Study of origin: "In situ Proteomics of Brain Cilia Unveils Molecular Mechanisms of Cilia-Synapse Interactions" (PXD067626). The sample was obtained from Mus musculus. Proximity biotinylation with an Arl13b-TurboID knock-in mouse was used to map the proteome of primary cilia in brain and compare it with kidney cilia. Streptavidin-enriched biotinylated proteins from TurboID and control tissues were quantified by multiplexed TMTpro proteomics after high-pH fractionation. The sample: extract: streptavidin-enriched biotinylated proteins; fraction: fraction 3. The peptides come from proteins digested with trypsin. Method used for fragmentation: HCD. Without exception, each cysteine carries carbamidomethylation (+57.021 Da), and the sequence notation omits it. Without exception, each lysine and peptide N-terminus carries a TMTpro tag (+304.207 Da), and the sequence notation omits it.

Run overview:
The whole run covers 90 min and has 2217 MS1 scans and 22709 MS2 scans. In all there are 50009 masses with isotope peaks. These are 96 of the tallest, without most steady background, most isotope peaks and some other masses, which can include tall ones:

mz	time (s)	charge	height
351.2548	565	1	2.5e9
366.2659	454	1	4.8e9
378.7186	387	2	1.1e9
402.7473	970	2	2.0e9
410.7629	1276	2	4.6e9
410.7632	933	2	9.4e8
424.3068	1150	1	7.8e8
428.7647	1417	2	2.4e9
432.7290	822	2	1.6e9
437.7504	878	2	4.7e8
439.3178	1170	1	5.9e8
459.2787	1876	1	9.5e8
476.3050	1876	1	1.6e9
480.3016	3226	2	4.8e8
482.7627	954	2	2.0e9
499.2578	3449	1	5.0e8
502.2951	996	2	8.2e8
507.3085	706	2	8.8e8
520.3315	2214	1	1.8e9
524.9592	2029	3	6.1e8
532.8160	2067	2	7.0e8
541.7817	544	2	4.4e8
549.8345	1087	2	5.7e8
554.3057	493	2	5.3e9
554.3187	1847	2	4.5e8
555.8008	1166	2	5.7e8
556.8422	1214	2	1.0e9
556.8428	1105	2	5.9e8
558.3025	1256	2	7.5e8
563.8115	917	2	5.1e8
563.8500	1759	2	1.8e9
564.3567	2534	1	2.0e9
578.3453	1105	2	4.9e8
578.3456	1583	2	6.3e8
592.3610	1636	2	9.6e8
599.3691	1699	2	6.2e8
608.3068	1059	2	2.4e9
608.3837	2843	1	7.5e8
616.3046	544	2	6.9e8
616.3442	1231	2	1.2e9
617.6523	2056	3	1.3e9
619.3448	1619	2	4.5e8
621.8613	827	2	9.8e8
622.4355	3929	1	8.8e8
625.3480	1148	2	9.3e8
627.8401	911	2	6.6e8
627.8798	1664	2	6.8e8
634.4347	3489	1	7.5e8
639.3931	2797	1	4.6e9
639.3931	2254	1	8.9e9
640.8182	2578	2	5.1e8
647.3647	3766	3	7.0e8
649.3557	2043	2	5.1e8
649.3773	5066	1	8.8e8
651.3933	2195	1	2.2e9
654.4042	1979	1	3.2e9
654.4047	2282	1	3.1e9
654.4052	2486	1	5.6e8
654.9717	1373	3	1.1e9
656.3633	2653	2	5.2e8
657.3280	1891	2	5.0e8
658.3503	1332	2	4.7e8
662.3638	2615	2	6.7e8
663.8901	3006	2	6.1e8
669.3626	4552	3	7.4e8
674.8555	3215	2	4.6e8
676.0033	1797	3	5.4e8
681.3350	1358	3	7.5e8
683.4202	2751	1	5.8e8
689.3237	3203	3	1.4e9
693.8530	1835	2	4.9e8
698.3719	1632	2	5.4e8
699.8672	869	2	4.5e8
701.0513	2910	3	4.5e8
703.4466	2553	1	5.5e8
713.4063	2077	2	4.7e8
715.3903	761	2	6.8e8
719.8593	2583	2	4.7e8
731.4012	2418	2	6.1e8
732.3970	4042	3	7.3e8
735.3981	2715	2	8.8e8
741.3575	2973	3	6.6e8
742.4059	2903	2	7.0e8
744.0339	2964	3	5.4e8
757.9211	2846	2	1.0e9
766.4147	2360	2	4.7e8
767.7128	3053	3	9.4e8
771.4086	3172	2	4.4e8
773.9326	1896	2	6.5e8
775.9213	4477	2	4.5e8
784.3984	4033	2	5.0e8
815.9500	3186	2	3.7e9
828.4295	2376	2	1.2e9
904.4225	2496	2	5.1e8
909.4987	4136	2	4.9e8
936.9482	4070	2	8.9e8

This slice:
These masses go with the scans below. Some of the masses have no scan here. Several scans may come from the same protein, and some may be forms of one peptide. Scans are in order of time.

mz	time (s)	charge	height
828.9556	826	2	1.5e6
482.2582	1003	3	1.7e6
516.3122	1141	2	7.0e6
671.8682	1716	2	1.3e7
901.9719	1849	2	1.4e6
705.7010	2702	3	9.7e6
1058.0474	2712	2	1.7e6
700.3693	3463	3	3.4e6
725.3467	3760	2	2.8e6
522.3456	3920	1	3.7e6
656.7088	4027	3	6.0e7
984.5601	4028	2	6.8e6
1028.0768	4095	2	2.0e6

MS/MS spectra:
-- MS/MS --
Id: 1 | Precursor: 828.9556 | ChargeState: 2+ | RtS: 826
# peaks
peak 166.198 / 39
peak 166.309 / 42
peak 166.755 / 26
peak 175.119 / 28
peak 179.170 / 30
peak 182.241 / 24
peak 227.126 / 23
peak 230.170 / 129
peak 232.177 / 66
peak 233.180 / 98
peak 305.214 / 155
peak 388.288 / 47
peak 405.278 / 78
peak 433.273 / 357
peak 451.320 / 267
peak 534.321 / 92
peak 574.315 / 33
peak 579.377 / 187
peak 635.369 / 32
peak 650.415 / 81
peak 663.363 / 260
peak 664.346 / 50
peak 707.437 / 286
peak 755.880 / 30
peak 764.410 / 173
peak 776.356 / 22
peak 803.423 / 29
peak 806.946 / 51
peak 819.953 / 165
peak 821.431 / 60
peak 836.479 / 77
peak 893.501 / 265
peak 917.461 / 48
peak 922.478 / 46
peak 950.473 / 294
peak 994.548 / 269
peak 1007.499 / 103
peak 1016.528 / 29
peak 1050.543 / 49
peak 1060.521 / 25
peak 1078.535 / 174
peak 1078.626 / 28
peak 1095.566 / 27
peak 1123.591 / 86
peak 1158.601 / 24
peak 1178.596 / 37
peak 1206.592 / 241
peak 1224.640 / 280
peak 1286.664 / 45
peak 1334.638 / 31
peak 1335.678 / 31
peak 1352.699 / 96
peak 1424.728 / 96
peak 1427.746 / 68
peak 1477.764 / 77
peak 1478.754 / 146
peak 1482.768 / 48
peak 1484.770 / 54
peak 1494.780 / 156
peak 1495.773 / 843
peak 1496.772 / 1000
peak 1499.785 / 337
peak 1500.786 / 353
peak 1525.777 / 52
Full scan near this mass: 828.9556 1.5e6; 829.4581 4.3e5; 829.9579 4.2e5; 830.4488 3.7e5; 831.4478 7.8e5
Candidates:
1. QTETGEGAQK - 99%
Protein: a variant or close relative of MAP kinase-activating death domain protein (Madd, Q80U28)
Ions assigned: {"305.21": "whole tag", "405.28": "a1", "433.27": "b1", "451.32": "y1", "534.32": "b2", "579.38": "y2", "635.37": "a3", "650.42": "y3", "663.36": "b3", "707.44": "y4", "764.41": "b4", "803.42": "b5-H2O", "819.95": "prec-H2O++", "821.43": "b5", "836.48": "y5", "893.50": "y6", "922.48": "a6", "950.47": "b6", "994.55": "y7", "1007.50": "b7", "1050.54": "a8", "1060.52": "b8-H2O", "1078.54": "b8", "1123.59": "y8", "1178.60": "a9", "1206.59": "b9", "1224.64": "y9"}

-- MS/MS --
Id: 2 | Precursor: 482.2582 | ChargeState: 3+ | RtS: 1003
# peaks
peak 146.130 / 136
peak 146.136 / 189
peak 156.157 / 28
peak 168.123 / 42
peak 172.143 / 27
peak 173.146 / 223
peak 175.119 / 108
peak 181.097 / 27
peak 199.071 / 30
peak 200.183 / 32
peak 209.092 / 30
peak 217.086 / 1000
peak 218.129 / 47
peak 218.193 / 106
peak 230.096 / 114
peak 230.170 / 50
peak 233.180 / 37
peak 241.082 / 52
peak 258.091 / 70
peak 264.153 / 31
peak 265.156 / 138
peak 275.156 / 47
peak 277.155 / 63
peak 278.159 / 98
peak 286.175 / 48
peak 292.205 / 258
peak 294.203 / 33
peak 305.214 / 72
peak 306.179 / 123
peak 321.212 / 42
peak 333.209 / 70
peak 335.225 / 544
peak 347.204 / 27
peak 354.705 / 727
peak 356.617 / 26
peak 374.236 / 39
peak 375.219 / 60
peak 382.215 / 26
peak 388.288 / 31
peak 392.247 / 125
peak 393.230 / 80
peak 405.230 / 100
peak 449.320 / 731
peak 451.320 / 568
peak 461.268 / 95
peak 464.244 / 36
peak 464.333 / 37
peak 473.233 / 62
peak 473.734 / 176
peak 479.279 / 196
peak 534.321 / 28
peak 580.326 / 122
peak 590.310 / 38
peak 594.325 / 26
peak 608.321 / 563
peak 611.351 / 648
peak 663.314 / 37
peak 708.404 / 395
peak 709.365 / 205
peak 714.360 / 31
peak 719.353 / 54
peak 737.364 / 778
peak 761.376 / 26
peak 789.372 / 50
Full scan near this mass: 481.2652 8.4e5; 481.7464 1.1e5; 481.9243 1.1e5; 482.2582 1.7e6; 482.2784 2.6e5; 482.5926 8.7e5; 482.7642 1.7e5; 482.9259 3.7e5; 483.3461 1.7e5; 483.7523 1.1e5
Candidates:
1. SSEEPCK - 95%
Protein: Membrane protein MLC1 (Mlc1, Q8VHK5)
Ions assigned: {"230.10": "int. PC-CO", "258.09": "int. PC", "305.21": "whole tag", "306.18": "y2++", "354.71": "y3++", "392.25": "b1", "451.32": "y1", "461.27": "b2-H2O", "479.28": "b2", "580.33": "a3", "590.31": "b3-H2O", "594.33": "y2-NH3", "608.32": "b3", "611.35": "y2", "708.40": "y3", "709.37": "a4", "719.35": "b4-H2O", "737.36": "b4"}

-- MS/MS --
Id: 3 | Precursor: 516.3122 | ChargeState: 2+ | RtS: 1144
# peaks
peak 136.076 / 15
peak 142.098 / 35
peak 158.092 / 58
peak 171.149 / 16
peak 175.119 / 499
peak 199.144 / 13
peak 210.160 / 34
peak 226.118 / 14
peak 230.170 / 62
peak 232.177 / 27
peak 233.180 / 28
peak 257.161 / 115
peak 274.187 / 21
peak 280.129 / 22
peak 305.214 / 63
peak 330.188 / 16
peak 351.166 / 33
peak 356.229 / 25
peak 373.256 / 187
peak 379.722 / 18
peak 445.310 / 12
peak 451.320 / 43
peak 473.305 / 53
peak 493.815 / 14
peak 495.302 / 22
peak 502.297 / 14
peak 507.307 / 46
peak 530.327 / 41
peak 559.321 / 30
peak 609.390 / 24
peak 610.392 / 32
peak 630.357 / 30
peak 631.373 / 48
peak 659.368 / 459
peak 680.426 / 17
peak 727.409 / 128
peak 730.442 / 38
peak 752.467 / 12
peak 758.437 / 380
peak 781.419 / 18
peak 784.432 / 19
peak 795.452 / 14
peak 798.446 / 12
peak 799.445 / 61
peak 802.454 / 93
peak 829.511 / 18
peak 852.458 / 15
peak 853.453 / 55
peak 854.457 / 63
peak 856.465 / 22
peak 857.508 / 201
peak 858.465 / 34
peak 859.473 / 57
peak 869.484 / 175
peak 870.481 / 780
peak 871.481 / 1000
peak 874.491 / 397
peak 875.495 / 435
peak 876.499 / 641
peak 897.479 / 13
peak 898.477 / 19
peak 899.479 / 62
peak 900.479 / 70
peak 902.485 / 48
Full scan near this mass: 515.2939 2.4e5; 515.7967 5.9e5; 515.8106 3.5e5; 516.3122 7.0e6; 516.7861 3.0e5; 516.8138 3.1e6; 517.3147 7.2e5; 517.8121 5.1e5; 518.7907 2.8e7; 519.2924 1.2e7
Candidates:
1. PAGEVVR - 99%
Protein: Membrane protein MLC1 (Mlc1, Q8VHK5)
Ions assigned: {"158.09": "y1-NH3", "175.12": "y1", "257.16": "y2-NH3", "274.19": "y2", "305.21": "whole tag", "356.23": "y3-NH3", "373.26": "y3", "445.31": "a2", "473.31": "b2", "502.30": "y4", "507.31": "prec-H2O++", "530.33": "b3", "559.32": "y5", "630.36": "y6", "631.37": "a4", "659.37": "b4", "730.44": "a5", "758.44": "b5", "829.51": "a6", "857.51": "b6"}

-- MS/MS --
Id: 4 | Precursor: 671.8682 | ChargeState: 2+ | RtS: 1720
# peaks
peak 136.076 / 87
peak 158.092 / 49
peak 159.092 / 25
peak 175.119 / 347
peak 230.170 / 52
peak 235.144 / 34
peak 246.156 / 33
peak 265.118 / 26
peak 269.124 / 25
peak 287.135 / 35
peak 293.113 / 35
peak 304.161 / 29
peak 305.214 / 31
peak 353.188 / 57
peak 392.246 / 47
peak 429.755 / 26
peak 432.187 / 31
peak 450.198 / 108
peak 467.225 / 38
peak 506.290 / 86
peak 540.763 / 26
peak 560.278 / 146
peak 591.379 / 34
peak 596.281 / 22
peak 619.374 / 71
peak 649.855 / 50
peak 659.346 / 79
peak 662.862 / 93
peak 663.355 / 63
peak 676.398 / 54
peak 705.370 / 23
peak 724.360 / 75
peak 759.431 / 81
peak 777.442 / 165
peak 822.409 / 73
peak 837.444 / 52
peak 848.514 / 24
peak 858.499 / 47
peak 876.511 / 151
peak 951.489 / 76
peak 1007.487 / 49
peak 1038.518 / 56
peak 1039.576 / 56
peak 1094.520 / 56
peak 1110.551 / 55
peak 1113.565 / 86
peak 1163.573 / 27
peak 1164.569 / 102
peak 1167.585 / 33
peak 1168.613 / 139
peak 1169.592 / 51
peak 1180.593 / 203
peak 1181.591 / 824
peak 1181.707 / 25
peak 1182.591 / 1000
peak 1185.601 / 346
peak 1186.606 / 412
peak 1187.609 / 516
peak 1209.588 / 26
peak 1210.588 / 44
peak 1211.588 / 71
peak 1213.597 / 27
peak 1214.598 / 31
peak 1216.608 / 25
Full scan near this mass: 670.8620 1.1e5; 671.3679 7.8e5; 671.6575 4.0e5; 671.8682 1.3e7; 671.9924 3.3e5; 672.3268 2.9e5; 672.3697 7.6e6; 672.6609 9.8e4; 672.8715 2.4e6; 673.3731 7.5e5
Candidates:
1. SNIGTVYER - 99%
Protein: MAP kinase-activating death domain protein (Madd, Q80U28)
Ions assigned: {"136.08": "imm. Y", "158.09": "y1-NH3", "175.12": "y1", "287.14": "y2-NH3", "304.16": "y2", "305.21": "whole tag", "392.25": "b1", "450.20": "y3-NH3", "467.23": "y3", "506.29": "b2", "591.38": "a3", "619.37": "b3", "662.86": "prec-H2O++", "663.36": "prec-NH3++", "676.40": "b4", "724.36": "y6", "759.43": "b5-H2O", "777.44": "b5", "837.44": "y7", "848.51": "a6", "858.50": "b6-H2O", "876.51": "b6", "951.49": "y8", "1039.58": "b7", "1168.61": "b8"}

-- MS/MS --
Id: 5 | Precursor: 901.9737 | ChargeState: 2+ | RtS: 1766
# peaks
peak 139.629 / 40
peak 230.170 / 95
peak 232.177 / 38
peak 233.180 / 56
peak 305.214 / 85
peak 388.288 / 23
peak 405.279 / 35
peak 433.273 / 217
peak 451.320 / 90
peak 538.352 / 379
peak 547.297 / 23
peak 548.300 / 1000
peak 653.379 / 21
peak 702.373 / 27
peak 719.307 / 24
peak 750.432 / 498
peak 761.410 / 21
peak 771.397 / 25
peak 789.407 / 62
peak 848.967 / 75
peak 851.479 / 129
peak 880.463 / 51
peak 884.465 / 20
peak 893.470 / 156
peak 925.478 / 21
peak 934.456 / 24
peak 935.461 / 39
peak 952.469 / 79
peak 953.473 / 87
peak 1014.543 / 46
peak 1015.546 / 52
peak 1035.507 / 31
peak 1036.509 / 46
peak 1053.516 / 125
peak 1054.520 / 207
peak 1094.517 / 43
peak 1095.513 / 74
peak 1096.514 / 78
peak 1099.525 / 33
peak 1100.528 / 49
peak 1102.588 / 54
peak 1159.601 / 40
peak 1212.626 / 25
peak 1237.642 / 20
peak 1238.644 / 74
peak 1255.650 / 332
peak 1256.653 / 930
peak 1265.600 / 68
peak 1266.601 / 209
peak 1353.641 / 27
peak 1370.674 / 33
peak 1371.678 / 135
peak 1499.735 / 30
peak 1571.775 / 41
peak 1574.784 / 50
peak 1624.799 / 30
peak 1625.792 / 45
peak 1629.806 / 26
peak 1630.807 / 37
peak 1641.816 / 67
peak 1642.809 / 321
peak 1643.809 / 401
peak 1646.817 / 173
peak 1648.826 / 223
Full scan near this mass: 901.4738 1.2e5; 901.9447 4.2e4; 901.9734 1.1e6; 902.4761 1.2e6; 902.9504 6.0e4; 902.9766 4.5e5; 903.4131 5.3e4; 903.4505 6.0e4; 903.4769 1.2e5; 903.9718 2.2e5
Candidates:
1. QDPGSYTPDSK - 99%
Protein: Membrane protein MLC1 (Mlc1, Q8VHK5)
Ions assigned: {"305.21": "whole tag", "405.28": "a1", "433.27": "b1", "451.32": "y1", "538.35": "y2", "548.30": "b2", "653.38": "y3", "702.37": "b4", "750.43": "y4", "761.41": "a5", "771.40": "b5-H2O", "789.41": "b5", "851.48": "y5", "934.46": "b6-H2O", "952.47": "b6", "953.47": "b6 isotope", "1014.54": "y6", "1015.55": "y6 isotope", "1035.51": "b7-H2O", "1053.52": "b7", "1237.64": "y9-H2O", "1255.65": "y9", "1265.60": "b9", "1353.64": "y10-NH3", "1370.67": "y10"}

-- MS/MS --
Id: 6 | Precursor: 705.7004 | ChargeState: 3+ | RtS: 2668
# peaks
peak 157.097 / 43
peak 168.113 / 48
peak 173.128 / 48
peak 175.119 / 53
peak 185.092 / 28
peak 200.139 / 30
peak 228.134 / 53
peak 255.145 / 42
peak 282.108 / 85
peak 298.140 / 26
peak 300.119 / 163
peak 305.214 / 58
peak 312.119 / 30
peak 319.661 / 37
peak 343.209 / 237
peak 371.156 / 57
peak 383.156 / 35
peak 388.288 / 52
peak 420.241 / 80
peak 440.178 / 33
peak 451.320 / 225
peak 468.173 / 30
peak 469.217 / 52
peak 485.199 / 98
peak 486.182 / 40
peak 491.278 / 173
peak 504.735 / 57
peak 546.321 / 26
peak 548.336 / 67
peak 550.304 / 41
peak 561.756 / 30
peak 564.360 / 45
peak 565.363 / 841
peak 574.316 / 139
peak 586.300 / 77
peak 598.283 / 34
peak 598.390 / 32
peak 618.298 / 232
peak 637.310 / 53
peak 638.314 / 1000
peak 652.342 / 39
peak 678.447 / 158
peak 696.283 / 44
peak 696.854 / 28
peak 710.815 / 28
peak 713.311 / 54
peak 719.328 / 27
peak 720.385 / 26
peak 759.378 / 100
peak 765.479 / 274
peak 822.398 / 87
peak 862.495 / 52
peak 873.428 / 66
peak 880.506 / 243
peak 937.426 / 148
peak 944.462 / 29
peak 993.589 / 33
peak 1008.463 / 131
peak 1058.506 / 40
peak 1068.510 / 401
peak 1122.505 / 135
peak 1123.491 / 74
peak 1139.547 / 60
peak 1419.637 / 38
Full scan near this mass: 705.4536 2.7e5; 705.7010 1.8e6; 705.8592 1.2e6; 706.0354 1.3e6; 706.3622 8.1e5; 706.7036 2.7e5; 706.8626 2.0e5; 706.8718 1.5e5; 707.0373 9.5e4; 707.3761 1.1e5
Candidates:
1. DAM(ox)PSDANLN(deam)SINK - 99%
Protein: Protein phosphatase 3 catalytic subunit alpha (Ppp3ca, P63328)
Ions assigned: {"157.10": "int. PS-CO", "185.09": "int. PS", "200.14": "int. NL-CO", "228.13": "int. NL", "282.11": "int. PSD-H2O", "300.12": "int. PSD", "305.21": "whole tag", "371.16": "int. PSDA", "420.24": "b1", "451.32": "y1", "485.20": "int. PSDAN", "491.28": "b2", "548.34": "y2-NH3", "565.36": "y2", "574.32": "b3-CH4SO", "598.28": "int. PSDANL", "638.31": "b3", "678.45": "y3", "765.48": "y4", "822.40": "b5", "862.50": "y5-H2O", "873.43": "b6-CH4SO", "880.51": "y5", "937.43": "b6", "944.46": "b7-CH4SO", "993.59": "y6", "1008.46": "b7", "1058.51": "b8-CH4SO", "1122.51": "b8", "1419.64": "b11-H2O"}

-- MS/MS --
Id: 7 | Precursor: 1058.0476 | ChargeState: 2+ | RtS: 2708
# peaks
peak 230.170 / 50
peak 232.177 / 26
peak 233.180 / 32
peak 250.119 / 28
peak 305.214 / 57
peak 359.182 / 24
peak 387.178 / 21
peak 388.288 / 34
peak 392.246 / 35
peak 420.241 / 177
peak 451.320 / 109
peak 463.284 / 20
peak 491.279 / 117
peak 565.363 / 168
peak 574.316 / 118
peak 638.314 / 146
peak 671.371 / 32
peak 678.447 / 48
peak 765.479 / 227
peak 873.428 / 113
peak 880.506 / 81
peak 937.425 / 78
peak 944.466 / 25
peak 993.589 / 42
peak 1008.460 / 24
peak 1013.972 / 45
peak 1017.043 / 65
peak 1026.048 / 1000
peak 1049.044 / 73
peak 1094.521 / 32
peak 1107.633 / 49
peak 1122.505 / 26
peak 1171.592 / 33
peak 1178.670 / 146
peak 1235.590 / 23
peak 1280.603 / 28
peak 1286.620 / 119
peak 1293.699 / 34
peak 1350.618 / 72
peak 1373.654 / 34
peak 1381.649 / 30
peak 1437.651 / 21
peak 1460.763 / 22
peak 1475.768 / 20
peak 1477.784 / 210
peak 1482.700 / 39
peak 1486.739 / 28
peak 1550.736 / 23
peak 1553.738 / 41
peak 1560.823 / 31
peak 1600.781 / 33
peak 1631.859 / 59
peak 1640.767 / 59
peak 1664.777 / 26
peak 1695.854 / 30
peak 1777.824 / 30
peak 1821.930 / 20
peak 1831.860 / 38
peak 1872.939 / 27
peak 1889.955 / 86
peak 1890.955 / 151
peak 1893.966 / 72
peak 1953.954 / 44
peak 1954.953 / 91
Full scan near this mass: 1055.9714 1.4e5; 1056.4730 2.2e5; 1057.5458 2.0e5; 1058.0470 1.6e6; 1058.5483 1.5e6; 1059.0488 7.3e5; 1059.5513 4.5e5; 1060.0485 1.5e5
The same neutral mass as scan 6, at another charge. Shared peaks include that scan's b7, b8, y1, y2, y3, y4, y5 and y6.
Candidates:
1. DAM(ox)PSDANLN(deam)SINK - 99%
Protein: Protein phosphatase 3 catalytic subunit alpha (Ppp3ca, P63328)
Ions assigned: {"305.21": "whole tag", "392.25": "a1", "420.24": "b1", "451.32": "y1", "463.28": "a2", "491.28": "b2", "565.36": "y2", "574.32": "b3-CH4SO", "638.31": "b3", "671.37": "b4-CH4SO", "678.45": "y3", "765.48": "y4", "873.43": "b6-CH4SO", "880.51": "y5", "937.43": "b6", "944.47": "b7-CH4SO", "993.59": "y6", "1008.46": "b7", "1026.05": "prec-CH4SO++", "1049.04": "prec-H2O++", "1107.63": "y7", "1122.51": "b8", "1171.59": "b9-CH4SO", "1178.67": "y8", "1235.59": "b9", "1286.62": "b10-CH4SO", "1293.70": "y9", "1350.62": "b10", "1373.65": "b11-CH4SO", "1437.65": "b11", "1460.76": "y11-NH3", "1477.78": "y11", "1486.74": "b12-CH4SO", "1550.74": "b12", "1560.82": "y12-CH4SO", "1600.78": "b13-CH4SO", "1631.86": "y13-CH4SO", "1664.78": "b13", "1695.85": "y13"}

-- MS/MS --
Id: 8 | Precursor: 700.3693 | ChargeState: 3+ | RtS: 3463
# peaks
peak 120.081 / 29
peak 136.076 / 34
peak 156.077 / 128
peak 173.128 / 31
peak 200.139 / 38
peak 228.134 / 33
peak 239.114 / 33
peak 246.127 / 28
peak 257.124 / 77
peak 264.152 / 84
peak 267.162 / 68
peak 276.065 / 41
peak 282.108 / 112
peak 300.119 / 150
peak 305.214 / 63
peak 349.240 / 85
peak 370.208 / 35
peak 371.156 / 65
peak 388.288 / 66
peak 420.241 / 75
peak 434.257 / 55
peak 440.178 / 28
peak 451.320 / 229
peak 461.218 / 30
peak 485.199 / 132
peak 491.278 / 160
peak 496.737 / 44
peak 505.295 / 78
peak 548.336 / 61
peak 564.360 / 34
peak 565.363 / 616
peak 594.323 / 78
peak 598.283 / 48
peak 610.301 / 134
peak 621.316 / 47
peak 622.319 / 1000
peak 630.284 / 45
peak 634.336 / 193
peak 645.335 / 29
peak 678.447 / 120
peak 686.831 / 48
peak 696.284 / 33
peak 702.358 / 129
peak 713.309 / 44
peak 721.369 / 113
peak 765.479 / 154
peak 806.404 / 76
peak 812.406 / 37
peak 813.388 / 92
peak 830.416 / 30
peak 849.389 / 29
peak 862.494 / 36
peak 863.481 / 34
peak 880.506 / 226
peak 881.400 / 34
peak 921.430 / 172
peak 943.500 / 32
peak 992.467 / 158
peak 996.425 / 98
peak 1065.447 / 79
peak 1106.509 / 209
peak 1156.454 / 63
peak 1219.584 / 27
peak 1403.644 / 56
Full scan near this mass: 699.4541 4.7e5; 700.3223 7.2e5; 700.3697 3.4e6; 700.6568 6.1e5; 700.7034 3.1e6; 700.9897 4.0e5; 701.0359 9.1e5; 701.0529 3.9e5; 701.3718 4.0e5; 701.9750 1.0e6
Relative to scan 6, the neutral mass is about 15.99 Da lighter. Recurring here: that scan's b1, b2, y1, y2, y3, y4 and y5. Shifted by that mass: that scan's b3 to 622.32, b5 to 806.40, b6 to 921.43, b7 to 992.47, b8 to 1106.51.
Candidates:
1. DAMPSDANLN(deam)SINK - 99%
Protein: Protein phosphatase 3 catalytic subunit alpha (Ppp3ca, P63328)
Ions assigned: {"200.14": "int. NL-CO", "228.13": "int. NL", "282.11": "int. PSD-H2O", "300.12": "int. PSD", "305.21": "whole tag", "371.16": "int. PSDA", "420.24": "b1", "451.32": "y1", "485.20": "int. PSDAN", "491.28": "b2", "548.34": "y2-NH3", "565.36": "y2", "594.32": "a3", "598.28": "int. PSDANL", "622.32": "b3", "678.45": "y3", "765.48": "y4", "806.40": "b5", "862.49": "y5-H2O", "863.48": "y5-NH3", "880.51": "y5", "921.43": "b6", "992.47": "b7", "1106.51": "b8", "1219.58": "b9", "1403.64": "b11-H2O"}

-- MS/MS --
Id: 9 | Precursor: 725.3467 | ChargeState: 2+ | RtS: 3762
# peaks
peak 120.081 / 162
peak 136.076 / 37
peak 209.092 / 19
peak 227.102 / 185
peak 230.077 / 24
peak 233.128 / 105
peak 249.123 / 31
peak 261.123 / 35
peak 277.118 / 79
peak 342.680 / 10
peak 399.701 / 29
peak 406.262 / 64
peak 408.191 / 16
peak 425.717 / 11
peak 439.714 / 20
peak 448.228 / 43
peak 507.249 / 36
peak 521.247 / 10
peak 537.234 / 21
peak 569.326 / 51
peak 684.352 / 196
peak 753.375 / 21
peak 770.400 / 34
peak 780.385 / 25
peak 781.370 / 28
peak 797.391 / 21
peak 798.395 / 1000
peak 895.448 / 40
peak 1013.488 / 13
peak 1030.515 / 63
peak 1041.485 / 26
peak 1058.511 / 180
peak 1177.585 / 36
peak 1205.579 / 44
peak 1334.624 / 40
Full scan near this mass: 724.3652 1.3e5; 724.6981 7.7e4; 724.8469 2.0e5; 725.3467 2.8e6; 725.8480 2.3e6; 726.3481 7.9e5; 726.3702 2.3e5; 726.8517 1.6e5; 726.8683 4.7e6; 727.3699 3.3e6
Candidates:
1. TYDNPYFEP - 99%
Protein: MAP kinase-activating death domain protein (Madd, Q80U28)
Ions assigned: {"120.08": "imm. F", "136.08": "imm. Y", "227.10": "y2-H2O", "230.08": "int. DN", "233.13": "int. PY-CO", "249.12": "int. FE-CO", "261.12": "int. PY", "277.12": "int. FE", "406.26": "b1", "408.19": "int. PYF", "537.23": "y4-H2O", "569.33": "b2", "684.35": "b3", "770.40": "a4", "780.39": "b4-H2O", "781.37": "b4-NH3", "798.40": "b4", "895.45": "b5", "1030.52": "a6", "1041.49": "b6-NH3", "1058.51": "b6", "1177.59": "a7", "1205.58": "b7", "1334.62": "b8"}

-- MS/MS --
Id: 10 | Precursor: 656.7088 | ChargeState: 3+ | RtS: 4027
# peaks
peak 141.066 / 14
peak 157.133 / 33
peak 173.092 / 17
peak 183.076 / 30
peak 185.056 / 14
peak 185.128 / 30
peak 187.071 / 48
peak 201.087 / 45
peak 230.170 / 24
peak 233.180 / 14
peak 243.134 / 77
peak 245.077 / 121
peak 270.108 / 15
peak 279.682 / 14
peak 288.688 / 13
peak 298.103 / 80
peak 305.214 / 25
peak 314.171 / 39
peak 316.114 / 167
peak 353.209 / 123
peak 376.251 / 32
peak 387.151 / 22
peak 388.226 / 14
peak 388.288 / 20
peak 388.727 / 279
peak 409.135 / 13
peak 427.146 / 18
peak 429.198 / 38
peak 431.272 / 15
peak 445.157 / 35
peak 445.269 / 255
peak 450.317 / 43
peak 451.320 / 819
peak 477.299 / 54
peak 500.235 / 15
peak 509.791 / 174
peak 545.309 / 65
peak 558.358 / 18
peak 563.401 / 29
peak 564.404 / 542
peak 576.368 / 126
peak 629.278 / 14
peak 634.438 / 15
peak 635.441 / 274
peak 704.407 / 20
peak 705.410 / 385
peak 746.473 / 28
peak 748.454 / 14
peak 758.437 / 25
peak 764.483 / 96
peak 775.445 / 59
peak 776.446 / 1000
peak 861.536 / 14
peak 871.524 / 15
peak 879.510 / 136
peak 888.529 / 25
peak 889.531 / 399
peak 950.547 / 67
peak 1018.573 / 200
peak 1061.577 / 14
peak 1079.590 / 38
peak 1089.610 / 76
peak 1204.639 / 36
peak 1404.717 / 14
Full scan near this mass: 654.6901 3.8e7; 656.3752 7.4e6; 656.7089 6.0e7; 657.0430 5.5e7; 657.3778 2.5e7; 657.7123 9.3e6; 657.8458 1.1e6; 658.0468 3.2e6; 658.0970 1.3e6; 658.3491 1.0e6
Candidates:
1. ATVEAIEADEAIK - 99%
Protein: Protein phosphatase 3 catalytic subunit alpha (Ppp3ca, P63328)
Ions assigned: {"157.13": "int. AI-CO", "173.09": "int. EA-CO", "183.08": "int. EA-H2O", "185.13": "int. AI", "187.07": "int. AD", "201.09": "int. EA", "243.13": "int. IE", "245.08": "int. DE", "298.10": "int. EAD-H2O", "305.21": "whole tag", "314.17": "int. EAI", "316.11": "int. EAD", "376.25": "b1", "387.15": "int. ADEA", "429.20": "int. IEAD", "445.16": "int. EADE", "451.32": "y1", "477.30": "b2", "558.36": "b3-H2O", "564.40": "y2", "576.37": "b3", "635.44": "y3", "705.41": "b4", "746.47": "y4-H2O", "748.45": "a5", "758.44": "b5-H2O", "764.48": "y4", "776.45": "b5", "861.54": "a6", "871.52": "b6-H2O", "879.51": "y5", "889.53": "b6", "950.55": "y6", "1018.57": "b7", "1061.58": "y7-H2O", "1079.59": "y7", "1089.61": "b8", "1204.64": "b9", "1404.72": "b11"}

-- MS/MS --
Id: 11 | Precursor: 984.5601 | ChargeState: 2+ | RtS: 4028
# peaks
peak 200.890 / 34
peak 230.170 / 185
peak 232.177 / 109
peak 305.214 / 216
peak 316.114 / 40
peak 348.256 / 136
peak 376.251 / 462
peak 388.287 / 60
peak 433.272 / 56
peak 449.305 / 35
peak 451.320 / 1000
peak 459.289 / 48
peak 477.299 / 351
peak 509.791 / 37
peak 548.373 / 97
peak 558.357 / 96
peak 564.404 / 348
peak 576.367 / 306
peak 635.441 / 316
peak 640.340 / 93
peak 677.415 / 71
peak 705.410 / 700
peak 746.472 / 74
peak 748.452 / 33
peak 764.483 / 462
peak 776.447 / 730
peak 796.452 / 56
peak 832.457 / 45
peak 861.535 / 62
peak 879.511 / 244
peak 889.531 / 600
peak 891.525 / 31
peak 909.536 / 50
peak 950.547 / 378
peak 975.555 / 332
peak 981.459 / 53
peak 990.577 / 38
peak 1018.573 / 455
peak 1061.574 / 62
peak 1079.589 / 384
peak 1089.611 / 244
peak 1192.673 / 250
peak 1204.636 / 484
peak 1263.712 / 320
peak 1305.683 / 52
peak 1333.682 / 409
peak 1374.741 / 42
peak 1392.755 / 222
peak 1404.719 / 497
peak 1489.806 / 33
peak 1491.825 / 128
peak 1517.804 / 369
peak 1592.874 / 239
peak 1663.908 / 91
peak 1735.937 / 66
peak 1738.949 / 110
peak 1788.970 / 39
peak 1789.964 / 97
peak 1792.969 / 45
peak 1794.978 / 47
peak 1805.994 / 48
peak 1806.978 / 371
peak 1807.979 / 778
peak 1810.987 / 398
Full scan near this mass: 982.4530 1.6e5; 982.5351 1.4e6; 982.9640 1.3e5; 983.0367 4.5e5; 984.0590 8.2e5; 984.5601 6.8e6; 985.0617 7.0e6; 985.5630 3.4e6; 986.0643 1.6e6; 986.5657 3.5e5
Same neutral mass as scan 10, at another charge and at about the same time. Recurring here: that scan's b11, y1, y2, y3, y4, y5, y6 and y7.
Candidates:
1. ATVEAIEADEAIK - 99%
Protein: Protein phosphatase 3 catalytic subunit alpha (Ppp3ca, P63328)
Ions assigned: {"305.21": "whole tag", "316.11": "int. EAD", "348.26": "a1", "376.25": "b1", "449.31": "a2", "451.32": "y1", "459.29": "b2-H2O", "477.30": "b2", "548.37": "a3", "558.36": "b3-H2O", "564.40": "y2", "576.37": "b3", "635.44": "y3", "677.42": "a4", "705.41": "b4", "746.47": "y4-H2O", "748.45": "a5", "764.48": "y4", "776.45": "b5", "861.54": "a6", "879.51": "y5", "889.53": "b6", "950.55": "y6", "975.56": "prec-H2O++", "990.58": "a7", "1018.57": "b7", "1061.57": "y7-H2O", "1079.59": "y7", "1089.61": "b8", "1192.67": "y8", "1204.64": "b9", "1263.71": "y9", "1305.68": "a10", "1333.68": "b10", "1374.74": "y10-H2O", "1392.76": "y10", "1404.72": "b11", "1489.81": "a12", "1491.83": "y11", "1517.80": "b12", "1592.87": "y12"}

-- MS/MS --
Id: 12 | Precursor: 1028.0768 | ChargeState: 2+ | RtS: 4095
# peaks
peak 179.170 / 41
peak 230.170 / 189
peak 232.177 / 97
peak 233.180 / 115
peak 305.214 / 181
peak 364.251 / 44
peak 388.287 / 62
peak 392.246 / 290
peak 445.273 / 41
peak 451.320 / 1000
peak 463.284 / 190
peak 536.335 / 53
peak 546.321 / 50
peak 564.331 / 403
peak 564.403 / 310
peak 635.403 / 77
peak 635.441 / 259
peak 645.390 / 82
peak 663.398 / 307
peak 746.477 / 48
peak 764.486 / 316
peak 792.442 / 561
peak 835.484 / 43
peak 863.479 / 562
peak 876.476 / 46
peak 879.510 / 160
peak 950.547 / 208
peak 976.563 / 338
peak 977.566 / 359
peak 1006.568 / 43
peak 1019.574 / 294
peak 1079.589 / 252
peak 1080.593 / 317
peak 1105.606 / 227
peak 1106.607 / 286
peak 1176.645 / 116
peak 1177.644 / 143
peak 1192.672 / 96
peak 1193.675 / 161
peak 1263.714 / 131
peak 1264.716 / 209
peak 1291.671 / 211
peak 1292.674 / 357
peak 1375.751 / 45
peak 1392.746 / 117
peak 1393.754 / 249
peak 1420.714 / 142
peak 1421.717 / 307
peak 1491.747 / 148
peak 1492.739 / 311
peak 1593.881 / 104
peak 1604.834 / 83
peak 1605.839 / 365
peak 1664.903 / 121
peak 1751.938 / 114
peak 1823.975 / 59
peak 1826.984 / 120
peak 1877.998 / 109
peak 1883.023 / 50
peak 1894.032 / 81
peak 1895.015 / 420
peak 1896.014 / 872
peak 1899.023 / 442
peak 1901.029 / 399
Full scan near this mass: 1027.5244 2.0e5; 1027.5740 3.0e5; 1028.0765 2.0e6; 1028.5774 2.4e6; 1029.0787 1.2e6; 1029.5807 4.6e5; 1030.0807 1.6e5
Relative to scan 11, this peptide measures about 87.03 Da heavier. Shared peaks include that scan's y3, y4, y5, y6, y7, y8, y9 and y10. Moved by the same mass: that scan's b1 to 463.28 (b2 here), b2 to 564.33 (b3 here), b3 to 663.40 (b4 here), b4 to 792.44 (b5 here), b5 to 863.48 (b6 here).
Candidates:
1. SATVEAIEADEAIK - 99%
Protein: Protein phosphatase 3 catalytic subunit alpha (Ppp3ca, P63328)
Ions assigned: {"305.21": "whole tag", "364.25": "a1", "392.25": "b1", "445.27": "b2-H2O", "451.32": "y1", "463.28": "b2", "536.34": "a3", "546.32": "b3-H2O", "564.33": "b3", "564.40": "y2", "635.40": "a4", "635.44": "y3", "645.39": "b4-H2O", "663.40": "b4", "746.48": "y4-H2O", "764.49": "y4", "792.44": "b5", "835.48": "a6", "863.48": "b6", "879.51": "y5", "950.55": "y6", "976.56": "b7", "977.57": "b7 isotope", "1079.59": "y7", "1080.59": "y7 isotope", "1105.61": "b8", "1106.61": "b8 isotope", "1176.65": "b9", "1177.64": "b9 isotope", "1192.67": "y8", "1263.71": "y9", "1291.67": "b10", "1392.75": "y10", "1420.71": "b11", "1491.75": "b12", "1604.83": "b13"}

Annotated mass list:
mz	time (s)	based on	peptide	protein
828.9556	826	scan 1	QTETGEGAQK	a variant or close relative of Madd
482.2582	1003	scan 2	SSEEPCK	Mlc1
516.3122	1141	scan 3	PAGEVVR	Mlc1
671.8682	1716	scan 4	SNIGTVYER	Madd
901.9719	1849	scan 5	QDPGSYTPDSK	Mlc1
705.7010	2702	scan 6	DAM(ox)PSDANLN(deam)SINK	Ppp3ca
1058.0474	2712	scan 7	DAM(ox)PSDANLN(deam)SINK	Ppp3ca
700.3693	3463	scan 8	DAMPSDANLN(deam)SINK	Ppp3ca
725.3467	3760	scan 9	TYDNPYFEP	Madd
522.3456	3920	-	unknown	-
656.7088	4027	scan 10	ATVEAIEADEAIK	Ppp3ca
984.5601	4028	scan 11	ATVEAIEADEAIK	Ppp3ca
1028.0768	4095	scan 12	SATVEAIEADEAIK	Ppp3ca

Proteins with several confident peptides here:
- Scans 1, 4 and 9: 3 peptides of MAP kinase-activating death domain protein (Madd, Q80U28) or of its close relatives.
- Scans 2, 3 and 5: 3 peptides of Membrane protein MLC1 (Mlc1, Q8VHK5). These scans cover residues 29-39, 172-178 and 355-361 of its 382 residues.
- Scans 6, 7, 8, 10, 11 and 12: 3 peptides of Protein phosphatase 3 catalytic subunit alpha (Ppp3ca, P63328). These scans cover residues 446-459 and 488-501 of its 521 residues.